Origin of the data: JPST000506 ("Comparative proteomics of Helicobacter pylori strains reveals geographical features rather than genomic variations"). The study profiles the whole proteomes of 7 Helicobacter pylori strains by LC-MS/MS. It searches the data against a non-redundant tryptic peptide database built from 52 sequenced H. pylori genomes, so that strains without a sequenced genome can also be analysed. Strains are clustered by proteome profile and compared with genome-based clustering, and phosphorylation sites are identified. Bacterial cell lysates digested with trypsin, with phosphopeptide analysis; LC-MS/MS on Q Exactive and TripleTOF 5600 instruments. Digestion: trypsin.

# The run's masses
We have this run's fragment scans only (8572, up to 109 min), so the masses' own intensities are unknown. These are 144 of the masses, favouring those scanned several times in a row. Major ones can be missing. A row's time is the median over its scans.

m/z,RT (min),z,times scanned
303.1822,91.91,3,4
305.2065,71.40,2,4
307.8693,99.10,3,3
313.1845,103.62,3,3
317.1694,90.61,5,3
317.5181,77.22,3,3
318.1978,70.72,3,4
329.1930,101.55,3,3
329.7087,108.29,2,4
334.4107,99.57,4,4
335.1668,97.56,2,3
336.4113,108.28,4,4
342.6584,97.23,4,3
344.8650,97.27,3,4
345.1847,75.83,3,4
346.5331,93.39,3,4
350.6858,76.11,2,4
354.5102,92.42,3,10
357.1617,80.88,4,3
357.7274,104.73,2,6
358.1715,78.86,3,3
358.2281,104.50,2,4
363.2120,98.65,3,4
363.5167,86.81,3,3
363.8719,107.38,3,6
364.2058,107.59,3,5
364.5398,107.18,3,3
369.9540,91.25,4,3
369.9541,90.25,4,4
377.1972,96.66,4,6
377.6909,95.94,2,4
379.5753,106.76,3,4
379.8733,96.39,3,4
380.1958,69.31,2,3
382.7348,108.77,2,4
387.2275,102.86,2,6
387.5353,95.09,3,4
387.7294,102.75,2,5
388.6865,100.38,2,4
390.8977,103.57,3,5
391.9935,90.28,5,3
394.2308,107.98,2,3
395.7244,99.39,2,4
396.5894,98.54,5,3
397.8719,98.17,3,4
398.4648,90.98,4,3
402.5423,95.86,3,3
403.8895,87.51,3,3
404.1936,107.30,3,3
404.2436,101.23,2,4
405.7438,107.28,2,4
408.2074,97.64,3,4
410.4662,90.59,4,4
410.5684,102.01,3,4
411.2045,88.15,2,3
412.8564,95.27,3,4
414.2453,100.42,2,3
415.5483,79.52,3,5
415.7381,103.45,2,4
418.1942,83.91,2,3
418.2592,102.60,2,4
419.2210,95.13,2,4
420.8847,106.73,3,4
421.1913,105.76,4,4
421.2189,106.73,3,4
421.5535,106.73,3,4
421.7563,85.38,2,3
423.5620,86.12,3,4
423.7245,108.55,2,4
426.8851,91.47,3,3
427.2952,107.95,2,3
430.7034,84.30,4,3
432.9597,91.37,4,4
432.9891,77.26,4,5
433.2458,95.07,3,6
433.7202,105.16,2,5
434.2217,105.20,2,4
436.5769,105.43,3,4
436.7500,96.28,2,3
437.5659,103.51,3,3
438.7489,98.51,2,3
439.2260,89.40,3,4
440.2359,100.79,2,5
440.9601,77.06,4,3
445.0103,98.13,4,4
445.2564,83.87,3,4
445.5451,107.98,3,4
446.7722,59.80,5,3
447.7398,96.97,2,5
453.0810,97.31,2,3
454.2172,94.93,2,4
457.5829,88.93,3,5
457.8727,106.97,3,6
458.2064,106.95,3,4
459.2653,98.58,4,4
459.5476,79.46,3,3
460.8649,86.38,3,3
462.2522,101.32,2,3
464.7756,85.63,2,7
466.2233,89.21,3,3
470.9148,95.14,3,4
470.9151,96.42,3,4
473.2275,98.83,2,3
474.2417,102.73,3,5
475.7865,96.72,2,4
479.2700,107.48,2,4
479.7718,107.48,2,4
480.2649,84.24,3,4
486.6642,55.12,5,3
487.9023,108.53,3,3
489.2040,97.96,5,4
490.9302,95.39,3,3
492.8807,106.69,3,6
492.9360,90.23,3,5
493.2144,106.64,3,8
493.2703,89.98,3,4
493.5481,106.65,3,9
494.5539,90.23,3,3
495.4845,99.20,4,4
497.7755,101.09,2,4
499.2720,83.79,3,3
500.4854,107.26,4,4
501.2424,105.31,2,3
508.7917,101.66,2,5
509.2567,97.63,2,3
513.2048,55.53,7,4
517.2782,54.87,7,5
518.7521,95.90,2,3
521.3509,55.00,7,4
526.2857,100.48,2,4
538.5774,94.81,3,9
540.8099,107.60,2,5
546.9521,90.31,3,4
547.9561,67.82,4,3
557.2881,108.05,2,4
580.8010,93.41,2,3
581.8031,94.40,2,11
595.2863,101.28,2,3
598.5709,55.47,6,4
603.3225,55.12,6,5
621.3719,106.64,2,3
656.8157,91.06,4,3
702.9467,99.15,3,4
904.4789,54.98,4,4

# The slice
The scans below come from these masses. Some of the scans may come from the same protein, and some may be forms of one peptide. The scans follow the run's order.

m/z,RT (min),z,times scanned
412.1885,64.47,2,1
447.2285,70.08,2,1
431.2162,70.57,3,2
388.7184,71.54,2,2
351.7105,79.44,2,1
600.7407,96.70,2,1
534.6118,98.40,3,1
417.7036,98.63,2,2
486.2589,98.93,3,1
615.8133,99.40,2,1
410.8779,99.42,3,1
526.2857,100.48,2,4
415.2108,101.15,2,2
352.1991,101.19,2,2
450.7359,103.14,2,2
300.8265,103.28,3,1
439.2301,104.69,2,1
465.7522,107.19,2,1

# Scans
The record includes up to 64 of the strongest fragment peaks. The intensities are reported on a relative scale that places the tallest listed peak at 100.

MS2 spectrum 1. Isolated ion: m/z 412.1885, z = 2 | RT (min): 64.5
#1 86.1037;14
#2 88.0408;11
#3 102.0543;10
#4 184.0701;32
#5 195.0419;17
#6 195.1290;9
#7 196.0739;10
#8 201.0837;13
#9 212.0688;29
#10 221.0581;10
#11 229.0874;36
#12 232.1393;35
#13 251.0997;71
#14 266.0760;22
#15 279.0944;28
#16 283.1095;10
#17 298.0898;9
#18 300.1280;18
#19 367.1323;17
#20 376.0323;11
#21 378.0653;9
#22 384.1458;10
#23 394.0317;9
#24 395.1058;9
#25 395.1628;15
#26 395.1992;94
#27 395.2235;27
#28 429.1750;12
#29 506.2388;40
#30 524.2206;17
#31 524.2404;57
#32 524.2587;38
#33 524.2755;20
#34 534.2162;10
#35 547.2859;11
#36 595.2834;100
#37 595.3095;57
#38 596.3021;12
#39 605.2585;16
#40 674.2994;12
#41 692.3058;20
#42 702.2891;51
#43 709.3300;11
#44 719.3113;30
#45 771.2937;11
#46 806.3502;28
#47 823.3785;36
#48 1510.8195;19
Interpreted peaks: 102.0543 imm E, 212.0688 b2-NH3, 232.1393 y2, 300.1280 b3, 395.1992 y3, 429.1750 b4, 506.2388 y4-H2O, 524.2404 y4, 595.2834 y5, 692.3058 y6-NH3, 709.3300 y6
Proposed peptide: NNAEYGR
Probability: 99%

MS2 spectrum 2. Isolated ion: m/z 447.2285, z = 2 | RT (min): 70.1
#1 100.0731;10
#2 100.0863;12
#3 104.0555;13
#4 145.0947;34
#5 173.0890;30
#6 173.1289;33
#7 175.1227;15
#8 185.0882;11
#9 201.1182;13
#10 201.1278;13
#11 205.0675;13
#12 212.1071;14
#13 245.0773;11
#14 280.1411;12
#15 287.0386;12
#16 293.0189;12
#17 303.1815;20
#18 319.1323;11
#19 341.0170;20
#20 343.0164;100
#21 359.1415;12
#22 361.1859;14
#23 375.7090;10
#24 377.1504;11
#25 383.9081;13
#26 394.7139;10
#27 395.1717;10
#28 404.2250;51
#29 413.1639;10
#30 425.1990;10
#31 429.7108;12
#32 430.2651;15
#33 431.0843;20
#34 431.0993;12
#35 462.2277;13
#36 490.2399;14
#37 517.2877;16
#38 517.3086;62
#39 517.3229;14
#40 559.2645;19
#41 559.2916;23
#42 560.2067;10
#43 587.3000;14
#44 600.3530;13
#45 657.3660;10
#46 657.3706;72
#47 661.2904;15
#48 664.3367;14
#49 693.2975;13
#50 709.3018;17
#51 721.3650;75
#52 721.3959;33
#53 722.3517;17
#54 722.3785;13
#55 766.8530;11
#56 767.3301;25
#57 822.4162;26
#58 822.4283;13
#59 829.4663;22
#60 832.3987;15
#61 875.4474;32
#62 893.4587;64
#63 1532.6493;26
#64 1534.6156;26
Interpreted peaks: 104.0555 imm M, 145.0947 a2, 173.0890 b2, 212.1071 b3-H2O, 303.1815 y2, 359.1415 b4-H2O, 361.1859 y6++, 377.1504 b4, 404.2250 y3, 490.2399 b5, 517.3086 y4, 657.3660 y6-CH4SO, 664.3367 y5, 721.3650 y6, 822.4162 y7
Proposed peptide: ATGM(ox)LTQR
Probability: 99%

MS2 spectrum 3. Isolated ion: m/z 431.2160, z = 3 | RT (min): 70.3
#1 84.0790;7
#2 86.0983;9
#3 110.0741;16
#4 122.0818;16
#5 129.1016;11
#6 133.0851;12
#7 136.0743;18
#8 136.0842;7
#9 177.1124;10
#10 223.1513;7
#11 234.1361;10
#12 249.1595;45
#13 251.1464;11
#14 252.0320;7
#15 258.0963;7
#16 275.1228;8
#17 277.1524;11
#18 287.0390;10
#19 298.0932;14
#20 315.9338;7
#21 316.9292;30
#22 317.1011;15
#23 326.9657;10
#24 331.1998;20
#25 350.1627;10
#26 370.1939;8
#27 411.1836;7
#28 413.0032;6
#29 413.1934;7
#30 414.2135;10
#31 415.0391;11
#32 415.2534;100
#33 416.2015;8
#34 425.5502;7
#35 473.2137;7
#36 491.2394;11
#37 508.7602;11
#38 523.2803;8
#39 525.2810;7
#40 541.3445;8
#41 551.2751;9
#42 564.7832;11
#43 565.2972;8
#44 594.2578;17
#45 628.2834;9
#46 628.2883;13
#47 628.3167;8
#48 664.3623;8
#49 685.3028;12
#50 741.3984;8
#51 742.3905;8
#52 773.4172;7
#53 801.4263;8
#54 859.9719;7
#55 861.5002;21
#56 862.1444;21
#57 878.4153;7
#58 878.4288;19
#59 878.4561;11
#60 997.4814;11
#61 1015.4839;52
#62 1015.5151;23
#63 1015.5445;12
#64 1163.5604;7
Interpreted peaks: 86.0983 imm L/I, 110.0741 imm H, 129.1016 y1-H2O, 136.0743 imm Y, 249.1595 a2, 277.1524 b2, 331.1998 y3, 411.1836 internal-IHC(cam), 414.2135 b3, 473.2137 y4-H2O, 523.2803 a4, 551.2751 b4, 564.7832 y9++, 628.2883 y5, 664.3623 b5, 773.4172 a6, 801.4263 b6, 878.4288 y7, 997.4814 y8-H2O, 1015.4839 y8
Proposed peptide: YIHHIHC(cam)PSK
Probability: 99%

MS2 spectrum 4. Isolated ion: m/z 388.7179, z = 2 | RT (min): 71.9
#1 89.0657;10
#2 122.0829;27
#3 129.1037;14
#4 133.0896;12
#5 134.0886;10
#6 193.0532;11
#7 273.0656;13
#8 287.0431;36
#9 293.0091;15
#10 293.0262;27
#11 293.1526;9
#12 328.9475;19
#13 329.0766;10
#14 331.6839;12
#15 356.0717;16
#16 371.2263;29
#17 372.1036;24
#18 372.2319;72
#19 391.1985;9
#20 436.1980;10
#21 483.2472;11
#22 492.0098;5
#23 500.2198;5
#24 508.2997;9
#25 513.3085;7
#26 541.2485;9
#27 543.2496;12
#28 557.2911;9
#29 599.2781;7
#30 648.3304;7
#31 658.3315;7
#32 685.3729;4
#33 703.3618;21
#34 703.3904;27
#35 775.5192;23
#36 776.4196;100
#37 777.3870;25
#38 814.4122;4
Interpreted peaks: -
Proposed peptide: no reliable match

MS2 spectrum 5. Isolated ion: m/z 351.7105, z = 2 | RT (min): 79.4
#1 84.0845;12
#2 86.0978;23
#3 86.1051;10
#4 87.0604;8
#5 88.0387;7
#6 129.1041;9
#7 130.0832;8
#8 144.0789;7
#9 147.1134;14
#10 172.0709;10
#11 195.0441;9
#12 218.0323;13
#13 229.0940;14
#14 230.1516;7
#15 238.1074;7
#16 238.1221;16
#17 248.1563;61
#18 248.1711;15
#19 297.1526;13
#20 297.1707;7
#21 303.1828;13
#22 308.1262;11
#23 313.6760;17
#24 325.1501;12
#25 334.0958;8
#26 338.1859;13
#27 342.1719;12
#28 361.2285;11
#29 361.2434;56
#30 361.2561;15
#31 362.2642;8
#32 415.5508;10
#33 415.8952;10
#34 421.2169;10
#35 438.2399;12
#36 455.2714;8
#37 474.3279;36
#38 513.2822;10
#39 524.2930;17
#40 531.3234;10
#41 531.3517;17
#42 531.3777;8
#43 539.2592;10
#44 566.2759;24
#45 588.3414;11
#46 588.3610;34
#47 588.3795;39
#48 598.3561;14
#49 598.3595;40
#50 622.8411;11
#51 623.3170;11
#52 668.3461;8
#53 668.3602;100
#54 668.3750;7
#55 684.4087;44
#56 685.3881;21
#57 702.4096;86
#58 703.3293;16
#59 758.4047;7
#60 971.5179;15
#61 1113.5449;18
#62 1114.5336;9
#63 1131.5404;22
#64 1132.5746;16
Interpreted peaks: 86.0978 imm L/I, 144.0789 a2, 147.1134 y1, 172.0709 b2, 229.0940 b3, 230.1516 y2-H2O, 248.1563 y2, 325.1501 b4-NH3, 342.1719 b4, 361.2434 y3, 438.2399 b5-NH3, 474.3279 y4, 531.3517 y5, 588.3795 y6, 702.4096 precursor
Proposed peptide: NGGIITK
Probability: 99%

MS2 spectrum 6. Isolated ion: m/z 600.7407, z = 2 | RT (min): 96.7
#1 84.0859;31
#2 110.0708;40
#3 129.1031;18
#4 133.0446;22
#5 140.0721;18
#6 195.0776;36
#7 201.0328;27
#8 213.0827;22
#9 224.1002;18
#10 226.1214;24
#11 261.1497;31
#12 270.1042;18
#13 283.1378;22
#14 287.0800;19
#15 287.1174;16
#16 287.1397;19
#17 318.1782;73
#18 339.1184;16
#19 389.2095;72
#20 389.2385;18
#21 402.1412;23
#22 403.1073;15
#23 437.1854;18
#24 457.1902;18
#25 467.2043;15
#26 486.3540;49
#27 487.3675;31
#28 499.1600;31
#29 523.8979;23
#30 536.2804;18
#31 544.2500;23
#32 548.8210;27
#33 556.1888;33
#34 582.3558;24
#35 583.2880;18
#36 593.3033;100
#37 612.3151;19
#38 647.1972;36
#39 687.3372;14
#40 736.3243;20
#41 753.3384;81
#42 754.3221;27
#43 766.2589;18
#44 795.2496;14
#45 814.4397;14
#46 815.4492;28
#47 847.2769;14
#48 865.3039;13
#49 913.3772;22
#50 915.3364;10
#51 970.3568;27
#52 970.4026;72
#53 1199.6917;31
Interpreted peaks: 129.1031 y1-H2O, 133.0446 imm C(cam), 270.1042 b3-H2O, 318.1782 y3, 389.2095 y4, 457.1902 y8++, 536.2804 y5, 593.3033 y6, 647.1972 b6-H2O, 753.3384 y7, 865.3039 b8-H2O, 913.3772 y8, 970.4026 y9
Proposed peptide: ETGC(cam)C(cam)GFAGNK
Probability: 99%

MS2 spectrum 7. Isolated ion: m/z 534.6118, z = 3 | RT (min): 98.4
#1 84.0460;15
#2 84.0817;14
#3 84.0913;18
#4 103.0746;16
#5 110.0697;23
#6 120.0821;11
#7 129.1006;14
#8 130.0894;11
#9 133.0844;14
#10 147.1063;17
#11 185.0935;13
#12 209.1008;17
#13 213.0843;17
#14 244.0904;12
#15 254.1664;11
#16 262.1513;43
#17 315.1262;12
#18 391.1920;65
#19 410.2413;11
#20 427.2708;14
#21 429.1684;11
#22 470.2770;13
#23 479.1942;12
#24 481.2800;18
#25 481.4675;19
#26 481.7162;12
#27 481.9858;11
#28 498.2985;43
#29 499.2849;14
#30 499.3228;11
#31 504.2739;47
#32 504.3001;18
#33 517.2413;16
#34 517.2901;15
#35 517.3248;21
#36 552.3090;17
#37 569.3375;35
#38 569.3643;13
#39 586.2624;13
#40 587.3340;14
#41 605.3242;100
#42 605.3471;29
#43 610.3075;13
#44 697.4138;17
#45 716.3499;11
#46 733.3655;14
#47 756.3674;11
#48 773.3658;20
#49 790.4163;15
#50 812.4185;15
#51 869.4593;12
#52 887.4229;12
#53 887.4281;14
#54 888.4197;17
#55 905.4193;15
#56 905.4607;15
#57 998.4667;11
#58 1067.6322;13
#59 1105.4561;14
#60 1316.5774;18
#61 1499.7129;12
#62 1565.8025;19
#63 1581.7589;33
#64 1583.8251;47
Interpreted peaks: 84.0817 imm K-NH3, 244.0904 internal-QD, 262.1513 y2, 315.1262 internal-AQD, 391.1920 y3, 410.2413 b4-NH3, 427.2708 b4, 429.1684 internal-QDGQ, 481.2800 b5-NH3, 498.2985 b5, 504.2739 y4, 517.2413 y9++, 552.3090 b6-NH3, 569.3375 b6, 605.3242 y5, 716.3499 y6-NH3, 773.3658 y7-NH3, 790.4163 y7, 812.4185 b8, 869.4593 b9, 887.4229 y8-H2O, 888.4197 y8-NH3, 905.4193 y8
Proposed peptide: KAVQAAQDGQTLESR
Probability: 99%

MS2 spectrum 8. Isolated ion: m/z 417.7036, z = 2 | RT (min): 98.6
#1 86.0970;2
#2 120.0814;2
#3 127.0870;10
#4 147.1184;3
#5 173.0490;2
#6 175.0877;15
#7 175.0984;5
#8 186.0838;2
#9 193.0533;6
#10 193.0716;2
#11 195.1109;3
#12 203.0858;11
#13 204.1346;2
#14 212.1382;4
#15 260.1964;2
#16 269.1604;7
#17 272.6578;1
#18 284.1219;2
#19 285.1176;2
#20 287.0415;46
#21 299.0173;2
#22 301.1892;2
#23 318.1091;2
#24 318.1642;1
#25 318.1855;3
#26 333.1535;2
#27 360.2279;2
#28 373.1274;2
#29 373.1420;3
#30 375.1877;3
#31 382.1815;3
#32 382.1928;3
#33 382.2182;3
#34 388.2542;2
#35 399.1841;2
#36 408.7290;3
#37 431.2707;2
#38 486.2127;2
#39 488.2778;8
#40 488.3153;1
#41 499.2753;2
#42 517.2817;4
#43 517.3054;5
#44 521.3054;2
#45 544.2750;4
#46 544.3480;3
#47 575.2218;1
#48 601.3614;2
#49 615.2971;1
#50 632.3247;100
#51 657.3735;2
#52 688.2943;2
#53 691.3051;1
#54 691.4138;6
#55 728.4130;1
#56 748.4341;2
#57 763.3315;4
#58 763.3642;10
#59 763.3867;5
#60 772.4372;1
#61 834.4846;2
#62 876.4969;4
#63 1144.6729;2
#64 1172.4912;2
Interpreted peaks: 86.0970 imm L/I, 175.0877 a2, 203.0858 b2, 260.1964 y2, 318.1091 b3, 382.1815 y6++, 388.2542 y3, 517.3054 y4, 575.2218 b5, 615.2971 y5-NH3, 632.3247 y5, 688.2943 b6, 763.3642 y6
Proposed peptide: AMDEQIK
Probability: 50%
Also possible: AMDEQLK (prob. 50%)

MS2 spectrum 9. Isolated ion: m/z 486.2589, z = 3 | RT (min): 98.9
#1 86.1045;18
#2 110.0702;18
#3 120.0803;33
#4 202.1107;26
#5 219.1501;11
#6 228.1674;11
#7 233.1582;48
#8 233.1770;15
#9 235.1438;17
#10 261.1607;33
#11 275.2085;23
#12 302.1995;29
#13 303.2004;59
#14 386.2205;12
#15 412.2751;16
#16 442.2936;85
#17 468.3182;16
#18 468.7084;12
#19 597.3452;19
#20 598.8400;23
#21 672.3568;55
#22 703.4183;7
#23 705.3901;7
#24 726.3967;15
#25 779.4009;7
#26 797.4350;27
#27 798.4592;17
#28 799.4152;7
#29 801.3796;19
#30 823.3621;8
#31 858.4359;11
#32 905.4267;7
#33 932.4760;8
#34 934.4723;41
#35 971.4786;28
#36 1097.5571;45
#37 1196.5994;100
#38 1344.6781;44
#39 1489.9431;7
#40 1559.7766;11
Interpreted peaks: 110.0702 imm H, 120.0803 imm F, 261.1607 b2, 275.2085 y2, 597.3452 y5, 672.3568 y11++, 726.3967 y6, 779.4009 y7-H2O, 797.4350 y7, 934.4723 y8, 1097.5571 y9, 1196.5994 y10
Proposed peptide: LFVYHAENAHKK
Probability: 99%

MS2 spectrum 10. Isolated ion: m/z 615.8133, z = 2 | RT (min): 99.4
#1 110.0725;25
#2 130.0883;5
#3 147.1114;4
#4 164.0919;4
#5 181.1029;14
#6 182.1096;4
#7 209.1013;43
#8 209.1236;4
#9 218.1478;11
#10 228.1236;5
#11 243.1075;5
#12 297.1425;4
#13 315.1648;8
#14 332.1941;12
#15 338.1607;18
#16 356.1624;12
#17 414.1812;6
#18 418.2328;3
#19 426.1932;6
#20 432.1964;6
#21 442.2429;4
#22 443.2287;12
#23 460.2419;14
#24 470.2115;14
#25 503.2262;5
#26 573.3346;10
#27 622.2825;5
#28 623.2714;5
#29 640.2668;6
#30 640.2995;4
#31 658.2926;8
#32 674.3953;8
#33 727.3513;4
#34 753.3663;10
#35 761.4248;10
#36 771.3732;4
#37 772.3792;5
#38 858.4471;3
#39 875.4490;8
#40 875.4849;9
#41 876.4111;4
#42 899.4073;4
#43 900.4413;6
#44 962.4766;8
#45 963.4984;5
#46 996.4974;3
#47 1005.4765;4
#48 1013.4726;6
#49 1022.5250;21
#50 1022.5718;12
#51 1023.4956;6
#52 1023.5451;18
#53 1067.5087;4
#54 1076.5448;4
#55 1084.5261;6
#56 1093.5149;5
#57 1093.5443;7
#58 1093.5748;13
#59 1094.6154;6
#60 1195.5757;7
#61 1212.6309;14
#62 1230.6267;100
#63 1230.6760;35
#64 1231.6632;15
Interpreted peaks: 110.0725 imm H, 130.0883 y1-NH3, 147.1114 y1, 209.1013 b2, 218.1478 y2, 243.1075 internal-QN, 315.1648 y3-NH3, 332.1941 y3, 338.1607 b3-H2O, 442.2429 y4-H2O, 443.2287 y4-NH3, 470.2115 b4, 573.3346 y5, 658.2926 b6, 674.3953 y6, 753.3663 b7-H2O, 761.4248 y7, 771.3732 b7, 858.4471 y8-NH3, 875.4490 y8, 1013.4726 b9, 1022.5250 y9, 1067.5087 b10-NH3, 1076.5448 y10-NH3, 1084.5261 b10, 1093.5748 y10, 1230.6267 precursor
Proposed peptide: HAFNSTIQNAK
Probability: 99%

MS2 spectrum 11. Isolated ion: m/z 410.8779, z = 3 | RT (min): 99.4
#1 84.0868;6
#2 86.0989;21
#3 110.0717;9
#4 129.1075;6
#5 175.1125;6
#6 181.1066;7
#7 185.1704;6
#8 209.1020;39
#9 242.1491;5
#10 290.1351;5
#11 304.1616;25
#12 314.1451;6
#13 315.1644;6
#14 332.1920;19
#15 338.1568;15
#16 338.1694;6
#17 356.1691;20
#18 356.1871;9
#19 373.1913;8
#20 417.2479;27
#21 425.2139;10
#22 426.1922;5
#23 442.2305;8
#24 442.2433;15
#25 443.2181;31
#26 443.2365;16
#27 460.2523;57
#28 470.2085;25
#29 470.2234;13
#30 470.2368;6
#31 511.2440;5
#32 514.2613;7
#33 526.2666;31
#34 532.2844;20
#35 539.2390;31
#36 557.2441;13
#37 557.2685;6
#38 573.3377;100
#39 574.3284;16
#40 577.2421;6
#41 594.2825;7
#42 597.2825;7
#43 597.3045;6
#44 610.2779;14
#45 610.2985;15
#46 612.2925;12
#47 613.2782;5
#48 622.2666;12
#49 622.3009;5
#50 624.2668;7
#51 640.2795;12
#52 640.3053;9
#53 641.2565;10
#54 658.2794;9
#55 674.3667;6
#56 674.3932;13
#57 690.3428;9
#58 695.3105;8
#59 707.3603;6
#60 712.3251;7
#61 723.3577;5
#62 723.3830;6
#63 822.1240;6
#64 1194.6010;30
The same neutral mass as scan 10, in a different charge state and at about the same time. Shared peaks include that scan's b2, b4, y3, y5 and y6.
Interpreted peaks: 86.0989 imm L/I, 110.0717 imm H, 181.1066 a2, 209.1020 b2, 242.1491 internal-IQ, 314.1451 internal-QNA, 315.1644 y3-NH3, 332.1920 y3, 338.1568 b3-H2O, 356.1691 b3, 443.2181 y4-NH3, 460.2523 y4, 470.2085 b4, 539.2390 b5-H2O, 557.2441 b5, 573.3377 y5, 640.2795 b6-H2O, 641.2565 b6-NH3, 674.3932 y6
Proposed peptide: HAFNSTIQNAK
Probability: 99%

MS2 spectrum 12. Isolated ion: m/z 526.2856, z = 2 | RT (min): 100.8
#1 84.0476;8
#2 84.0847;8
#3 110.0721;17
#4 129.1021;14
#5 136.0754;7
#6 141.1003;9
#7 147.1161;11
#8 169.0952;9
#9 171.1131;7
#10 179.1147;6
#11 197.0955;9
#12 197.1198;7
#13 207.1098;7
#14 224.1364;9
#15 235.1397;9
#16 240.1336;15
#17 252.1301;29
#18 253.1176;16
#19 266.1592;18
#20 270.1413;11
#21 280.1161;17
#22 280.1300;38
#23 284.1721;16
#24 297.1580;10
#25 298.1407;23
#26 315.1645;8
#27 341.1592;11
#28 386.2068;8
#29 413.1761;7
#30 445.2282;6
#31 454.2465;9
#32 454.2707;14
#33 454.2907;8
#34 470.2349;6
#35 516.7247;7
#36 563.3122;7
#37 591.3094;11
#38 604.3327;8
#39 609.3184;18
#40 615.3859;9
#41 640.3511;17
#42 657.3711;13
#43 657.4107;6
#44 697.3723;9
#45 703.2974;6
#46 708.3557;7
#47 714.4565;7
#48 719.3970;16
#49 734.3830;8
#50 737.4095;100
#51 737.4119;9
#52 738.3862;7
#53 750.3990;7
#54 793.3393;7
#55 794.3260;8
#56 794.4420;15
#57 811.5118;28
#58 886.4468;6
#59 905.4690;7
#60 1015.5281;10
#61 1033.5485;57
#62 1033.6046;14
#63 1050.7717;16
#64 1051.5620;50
Interpreted peaks: 110.0721 imm H, 129.1021 y1-H2O, 266.1592 y2-H2O, 284.1721 y2, 297.1580 b2-H2O, 298.1407 b2-NH3, 315.1645 b2, 341.1592 internal-PWG, 454.2465 internal-PWGI, 454.2707 y4, 640.3511 y5, 737.4095 y6, 750.3990 b6-H2O, 905.4690 b7, 1051.5620 precursor
Proposed peptide: (cam)-EKPWGIHK
Probability: 30%
Also possible: EK(cam)PWGIHK (prob. 30%); E(cam)KPWGIHK (prob. 15%)

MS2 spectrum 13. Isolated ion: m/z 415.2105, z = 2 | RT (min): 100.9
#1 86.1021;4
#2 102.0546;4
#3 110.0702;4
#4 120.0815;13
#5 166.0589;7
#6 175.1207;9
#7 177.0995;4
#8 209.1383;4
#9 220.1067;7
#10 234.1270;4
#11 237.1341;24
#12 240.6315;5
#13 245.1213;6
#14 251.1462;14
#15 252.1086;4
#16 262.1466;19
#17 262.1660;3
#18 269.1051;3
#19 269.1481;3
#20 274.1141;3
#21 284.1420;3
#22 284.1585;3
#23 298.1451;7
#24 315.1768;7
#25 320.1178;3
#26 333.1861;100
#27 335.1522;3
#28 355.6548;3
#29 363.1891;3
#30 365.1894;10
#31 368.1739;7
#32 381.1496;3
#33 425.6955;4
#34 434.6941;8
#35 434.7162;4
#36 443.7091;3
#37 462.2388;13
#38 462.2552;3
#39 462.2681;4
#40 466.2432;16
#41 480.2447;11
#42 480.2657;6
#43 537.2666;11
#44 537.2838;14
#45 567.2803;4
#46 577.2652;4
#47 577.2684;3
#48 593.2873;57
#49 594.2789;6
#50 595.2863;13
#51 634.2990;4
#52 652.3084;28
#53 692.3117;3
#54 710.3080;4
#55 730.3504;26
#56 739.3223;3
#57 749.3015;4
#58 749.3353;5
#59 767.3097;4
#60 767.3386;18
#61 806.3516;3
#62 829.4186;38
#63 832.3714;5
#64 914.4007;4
Interpreted peaks: 110.0702 imm H, 175.1207 y1, 209.1383 a2, 234.1270 b4++, 237.1341 b2, 368.1739 b3, 462.2552 y4, 593.2873 y5, 730.3504 y6, 829.4186 precursor
Proposed peptide: VHMVMGR
Probability: 95%
Further peaks fit a co-eluting peptide: IHNTEDGFASR (3+), giving 333.1861 y3, 466.2432 b4, 595.2863 b5, 652.3084 y6, 710.3080 b6, 767.3386 b7, 914.4007 b8

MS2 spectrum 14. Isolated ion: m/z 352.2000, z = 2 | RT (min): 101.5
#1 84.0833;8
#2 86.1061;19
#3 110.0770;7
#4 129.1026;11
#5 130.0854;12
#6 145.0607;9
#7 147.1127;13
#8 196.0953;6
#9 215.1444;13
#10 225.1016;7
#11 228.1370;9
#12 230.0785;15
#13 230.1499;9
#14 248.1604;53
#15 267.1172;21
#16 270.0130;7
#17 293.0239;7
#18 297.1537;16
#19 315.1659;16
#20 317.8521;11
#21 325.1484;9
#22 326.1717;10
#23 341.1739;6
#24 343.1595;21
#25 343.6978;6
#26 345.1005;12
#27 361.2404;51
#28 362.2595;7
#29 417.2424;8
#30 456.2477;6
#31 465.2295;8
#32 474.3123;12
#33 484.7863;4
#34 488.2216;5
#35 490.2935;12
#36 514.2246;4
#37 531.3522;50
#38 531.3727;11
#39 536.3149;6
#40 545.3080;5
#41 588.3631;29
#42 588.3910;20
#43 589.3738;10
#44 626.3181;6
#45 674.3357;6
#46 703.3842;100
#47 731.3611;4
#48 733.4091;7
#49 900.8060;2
Compared with scan 5, this peptide measures about 0.98 Da heavier. Recurring here: scan 5's y1, y2, y3 and y5. Shifted by that mass: that scan's b3 to 230.0785, b4 to 343.1595.
Interpreted peaks: 129.1026 y1-H2O, 130.0854 y1-NH3, 145.0607 a2, 147.1127 y1, 230.0785 b3, 230.1499 y2-H2O, 248.1604 y2, 315.1659 a4, 325.1484 b4-H2O, 343.1595 b4, 361.2404 y3, 456.2477 b5, 531.3522 y5, 588.3631 y6
Proposed peptide: N(deam)GGIITK
Probability: 90%

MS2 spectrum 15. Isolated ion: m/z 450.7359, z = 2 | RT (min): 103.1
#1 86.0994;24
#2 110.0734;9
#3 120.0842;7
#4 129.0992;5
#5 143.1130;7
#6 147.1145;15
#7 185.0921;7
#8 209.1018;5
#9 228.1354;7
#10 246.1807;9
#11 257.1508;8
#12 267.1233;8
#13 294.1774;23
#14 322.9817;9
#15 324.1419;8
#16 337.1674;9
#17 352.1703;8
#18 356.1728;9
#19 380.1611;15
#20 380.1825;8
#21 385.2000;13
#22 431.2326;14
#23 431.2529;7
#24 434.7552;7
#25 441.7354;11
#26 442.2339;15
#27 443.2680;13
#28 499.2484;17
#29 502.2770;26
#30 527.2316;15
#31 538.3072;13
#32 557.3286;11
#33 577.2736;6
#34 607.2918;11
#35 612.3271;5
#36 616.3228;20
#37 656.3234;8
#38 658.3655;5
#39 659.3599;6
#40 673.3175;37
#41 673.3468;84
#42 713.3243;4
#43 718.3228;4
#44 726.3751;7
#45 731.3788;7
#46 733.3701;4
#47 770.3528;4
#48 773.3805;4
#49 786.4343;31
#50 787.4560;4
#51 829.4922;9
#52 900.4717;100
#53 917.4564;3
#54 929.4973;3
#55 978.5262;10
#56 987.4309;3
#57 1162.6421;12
Interpreted peaks: 110.0734 imm H, 147.1145 y1, 228.1354 b3, 294.1774 y2, 356.1728 internal-AHF, 385.2000 y7-NH3++, 431.2326 y3, 441.7354 precursor-H2O++, 502.2770 y4, 607.2918 b7, 616.3228 y5, 656.3234 y6-NH3, 673.3468 y6, 786.4343 y7, 900.4717 precursor
Proposed peptide: GGLGNAHFK
Probability: 99%

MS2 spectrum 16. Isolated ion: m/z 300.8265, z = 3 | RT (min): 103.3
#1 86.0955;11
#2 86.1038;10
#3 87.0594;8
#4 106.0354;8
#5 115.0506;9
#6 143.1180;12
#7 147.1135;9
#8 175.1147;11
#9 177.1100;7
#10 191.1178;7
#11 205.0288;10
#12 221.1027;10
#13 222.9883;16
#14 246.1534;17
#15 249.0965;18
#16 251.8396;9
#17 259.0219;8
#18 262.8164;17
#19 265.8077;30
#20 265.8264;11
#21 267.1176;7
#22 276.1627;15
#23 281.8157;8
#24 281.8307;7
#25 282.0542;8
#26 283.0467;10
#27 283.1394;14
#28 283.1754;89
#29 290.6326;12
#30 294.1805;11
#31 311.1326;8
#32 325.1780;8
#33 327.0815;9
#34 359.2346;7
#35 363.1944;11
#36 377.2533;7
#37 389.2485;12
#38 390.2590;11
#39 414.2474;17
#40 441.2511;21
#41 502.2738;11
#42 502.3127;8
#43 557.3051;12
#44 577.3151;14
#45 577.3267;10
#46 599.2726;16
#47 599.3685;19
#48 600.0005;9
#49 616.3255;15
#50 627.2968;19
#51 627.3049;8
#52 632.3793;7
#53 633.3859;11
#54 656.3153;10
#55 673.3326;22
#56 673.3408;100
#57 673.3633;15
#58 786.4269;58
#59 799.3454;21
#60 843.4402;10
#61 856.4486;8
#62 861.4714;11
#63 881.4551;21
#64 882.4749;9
The same neutral mass as scan 15, at another charge and at about the same time. Recurring here: scan 15's y1, y2, y4, y5, y6 and y7.
Interpreted peaks: 86.0955 imm L/I, 115.0506 b2, 147.1135 y1, 294.1805 y2, 502.2738 y4, 616.3255 y5, 656.3153 y6-NH3, 673.3408 y6, 786.4269 y7, 843.4402 y8
Proposed peptide: GGLGNAHFK
Probability: 99%

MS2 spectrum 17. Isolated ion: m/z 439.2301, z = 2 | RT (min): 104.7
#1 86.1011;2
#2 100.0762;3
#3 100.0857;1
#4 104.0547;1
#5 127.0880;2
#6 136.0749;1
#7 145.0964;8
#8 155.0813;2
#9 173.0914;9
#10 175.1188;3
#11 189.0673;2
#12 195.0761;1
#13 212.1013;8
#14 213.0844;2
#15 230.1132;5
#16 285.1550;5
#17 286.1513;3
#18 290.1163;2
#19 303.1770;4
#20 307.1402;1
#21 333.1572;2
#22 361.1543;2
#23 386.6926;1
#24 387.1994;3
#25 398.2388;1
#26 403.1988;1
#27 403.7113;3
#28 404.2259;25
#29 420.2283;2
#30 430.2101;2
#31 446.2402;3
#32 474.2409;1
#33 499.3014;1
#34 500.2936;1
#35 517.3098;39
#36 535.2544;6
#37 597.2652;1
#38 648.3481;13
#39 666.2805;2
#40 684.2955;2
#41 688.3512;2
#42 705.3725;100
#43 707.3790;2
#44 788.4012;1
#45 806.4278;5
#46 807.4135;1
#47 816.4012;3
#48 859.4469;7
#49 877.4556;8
Relative to scan 2, this peptide measures about 16.00 Da lighter. Recurring here: scan 2's b2, y2, y3 and y4. Shifted by that mass: that scan's b4 to 361.1543, b5 to 474.2409, y5 to 648.3481, y6 to 705.3725, y7 to 806.4278.
Interpreted peaks: 104.0547 imm M, 145.0964 a2, 155.0813 b2-H2O, 173.0914 b2, 175.1188 y1, 189.0673 internal-GM, 212.1013 b3-H2O, 230.1132 b3, 286.1513 y2-NH3, 290.1163 internal-TGM, 303.1770 y2, 333.1572 a4, 361.1543 b4, 387.1994 y3-NH3, 403.1988 internal-TGML, 403.7113 y7++, 404.2259 y3, 446.2402 a5, 474.2409 b5, 499.3014 y4-H2O, 517.3098 y4, 648.3481 y5, 688.3512 y6-NH3, 705.3725 y6, 788.4012 y7-H2O, 806.4278 y7, 877.4556 precursor
Proposed peptide: ATGMLTQR
Probability: 99%

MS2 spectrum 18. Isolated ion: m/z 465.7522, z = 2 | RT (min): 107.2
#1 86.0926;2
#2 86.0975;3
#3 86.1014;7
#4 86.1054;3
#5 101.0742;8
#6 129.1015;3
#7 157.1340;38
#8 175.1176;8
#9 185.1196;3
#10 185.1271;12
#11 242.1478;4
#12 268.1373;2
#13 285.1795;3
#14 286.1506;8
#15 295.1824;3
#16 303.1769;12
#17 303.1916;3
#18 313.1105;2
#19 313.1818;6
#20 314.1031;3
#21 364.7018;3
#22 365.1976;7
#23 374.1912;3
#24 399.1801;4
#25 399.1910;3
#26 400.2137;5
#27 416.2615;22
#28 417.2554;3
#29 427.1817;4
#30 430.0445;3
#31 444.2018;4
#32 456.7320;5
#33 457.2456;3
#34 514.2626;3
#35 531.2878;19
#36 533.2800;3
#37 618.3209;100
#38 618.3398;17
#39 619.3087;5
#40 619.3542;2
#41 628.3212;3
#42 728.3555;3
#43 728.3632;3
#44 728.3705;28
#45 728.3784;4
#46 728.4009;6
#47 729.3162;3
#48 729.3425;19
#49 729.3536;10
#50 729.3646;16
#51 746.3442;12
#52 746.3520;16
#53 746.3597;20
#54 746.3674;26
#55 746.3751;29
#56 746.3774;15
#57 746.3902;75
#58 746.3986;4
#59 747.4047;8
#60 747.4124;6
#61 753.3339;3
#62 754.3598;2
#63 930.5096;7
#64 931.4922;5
Interpreted peaks: 86.0975 imm L/I, 157.1340 a2, 175.1176 y1, 185.1271 b2, 242.1478 internal-LQ, 286.1506 y2-NH3, 303.1769 y2, 313.1818 b3, 400.2137 b4, 416.2615 y3, 457.2456 precursor-NH3++, 514.2626 y4-NH3, 531.2878 y4, 618.3209 y5, 628.3212 b6, 728.3705 y6-H2O, 729.3536 y6-NH3, 746.3774 y6
Proposed peptide: ALQSDIQR
Probability: 99%

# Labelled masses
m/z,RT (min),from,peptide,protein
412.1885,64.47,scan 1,NNAEYGR,hofC
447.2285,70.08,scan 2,ATGM(ox)LTQR,a variant or close relative of cagA
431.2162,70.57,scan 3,YIHHIHC(cam)PSK,Glycosyl transferase family 1 (A0AB73S4L2)
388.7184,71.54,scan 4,no label,-
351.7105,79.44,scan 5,NGGIITK,ggt
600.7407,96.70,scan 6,ETGC(cam)C(cam)GFAGNK,D-lactate dehydrogenase (cytochrome) (A0A2T6SR52)
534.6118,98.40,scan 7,KAVQAAQDGQTLESR,flaB
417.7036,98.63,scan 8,AMDEQIK (I or L uncertain),flaB (or a close relative)
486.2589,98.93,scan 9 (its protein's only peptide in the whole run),LFVYHAENAHKK,HP_1484 (or a close relative) (rests on one peptide)
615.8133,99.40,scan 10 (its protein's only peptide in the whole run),HAFNSTIQNAK,Jhp0562-like glycosyltransferase (A9XTB7) (rests on one peptide)
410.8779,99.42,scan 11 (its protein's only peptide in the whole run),HAFNSTIQNAK,Jhp0562-like glycosyltransferase (A9XTB7) (rests on one peptide)
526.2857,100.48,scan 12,(cam)-EKPWGIHK (only a guess),"hofC, if the peptide is right"
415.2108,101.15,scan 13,VHMVMGR,hofC
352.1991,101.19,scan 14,N(deam)GGIITK,ggt
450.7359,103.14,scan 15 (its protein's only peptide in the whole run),GGLGNAHFK,obgE (rests on one peptide)
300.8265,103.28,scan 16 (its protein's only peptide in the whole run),GGLGNAHFK,obgE (rests on one peptide)
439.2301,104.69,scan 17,ATGMLTQR,a variant or close relative of cagA
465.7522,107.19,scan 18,ALQSDIQR,flaB

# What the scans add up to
- Scans 1 and 13: 2 peptides of Outer membrane beta-barrel protein HofC (hofC, A0A0T6M6C4). These scans cover residues 188-194 and 313-319 of its 528 residues. Scan 12 may belong here too.
- Scans 7, 8 and 18: 3 peptides of Flagellin B (flaB, Q07911). These scans cover residues 81-87, 95-109 and 111-118 of its 514 residues. 1 of the peptides could also come from a close relative.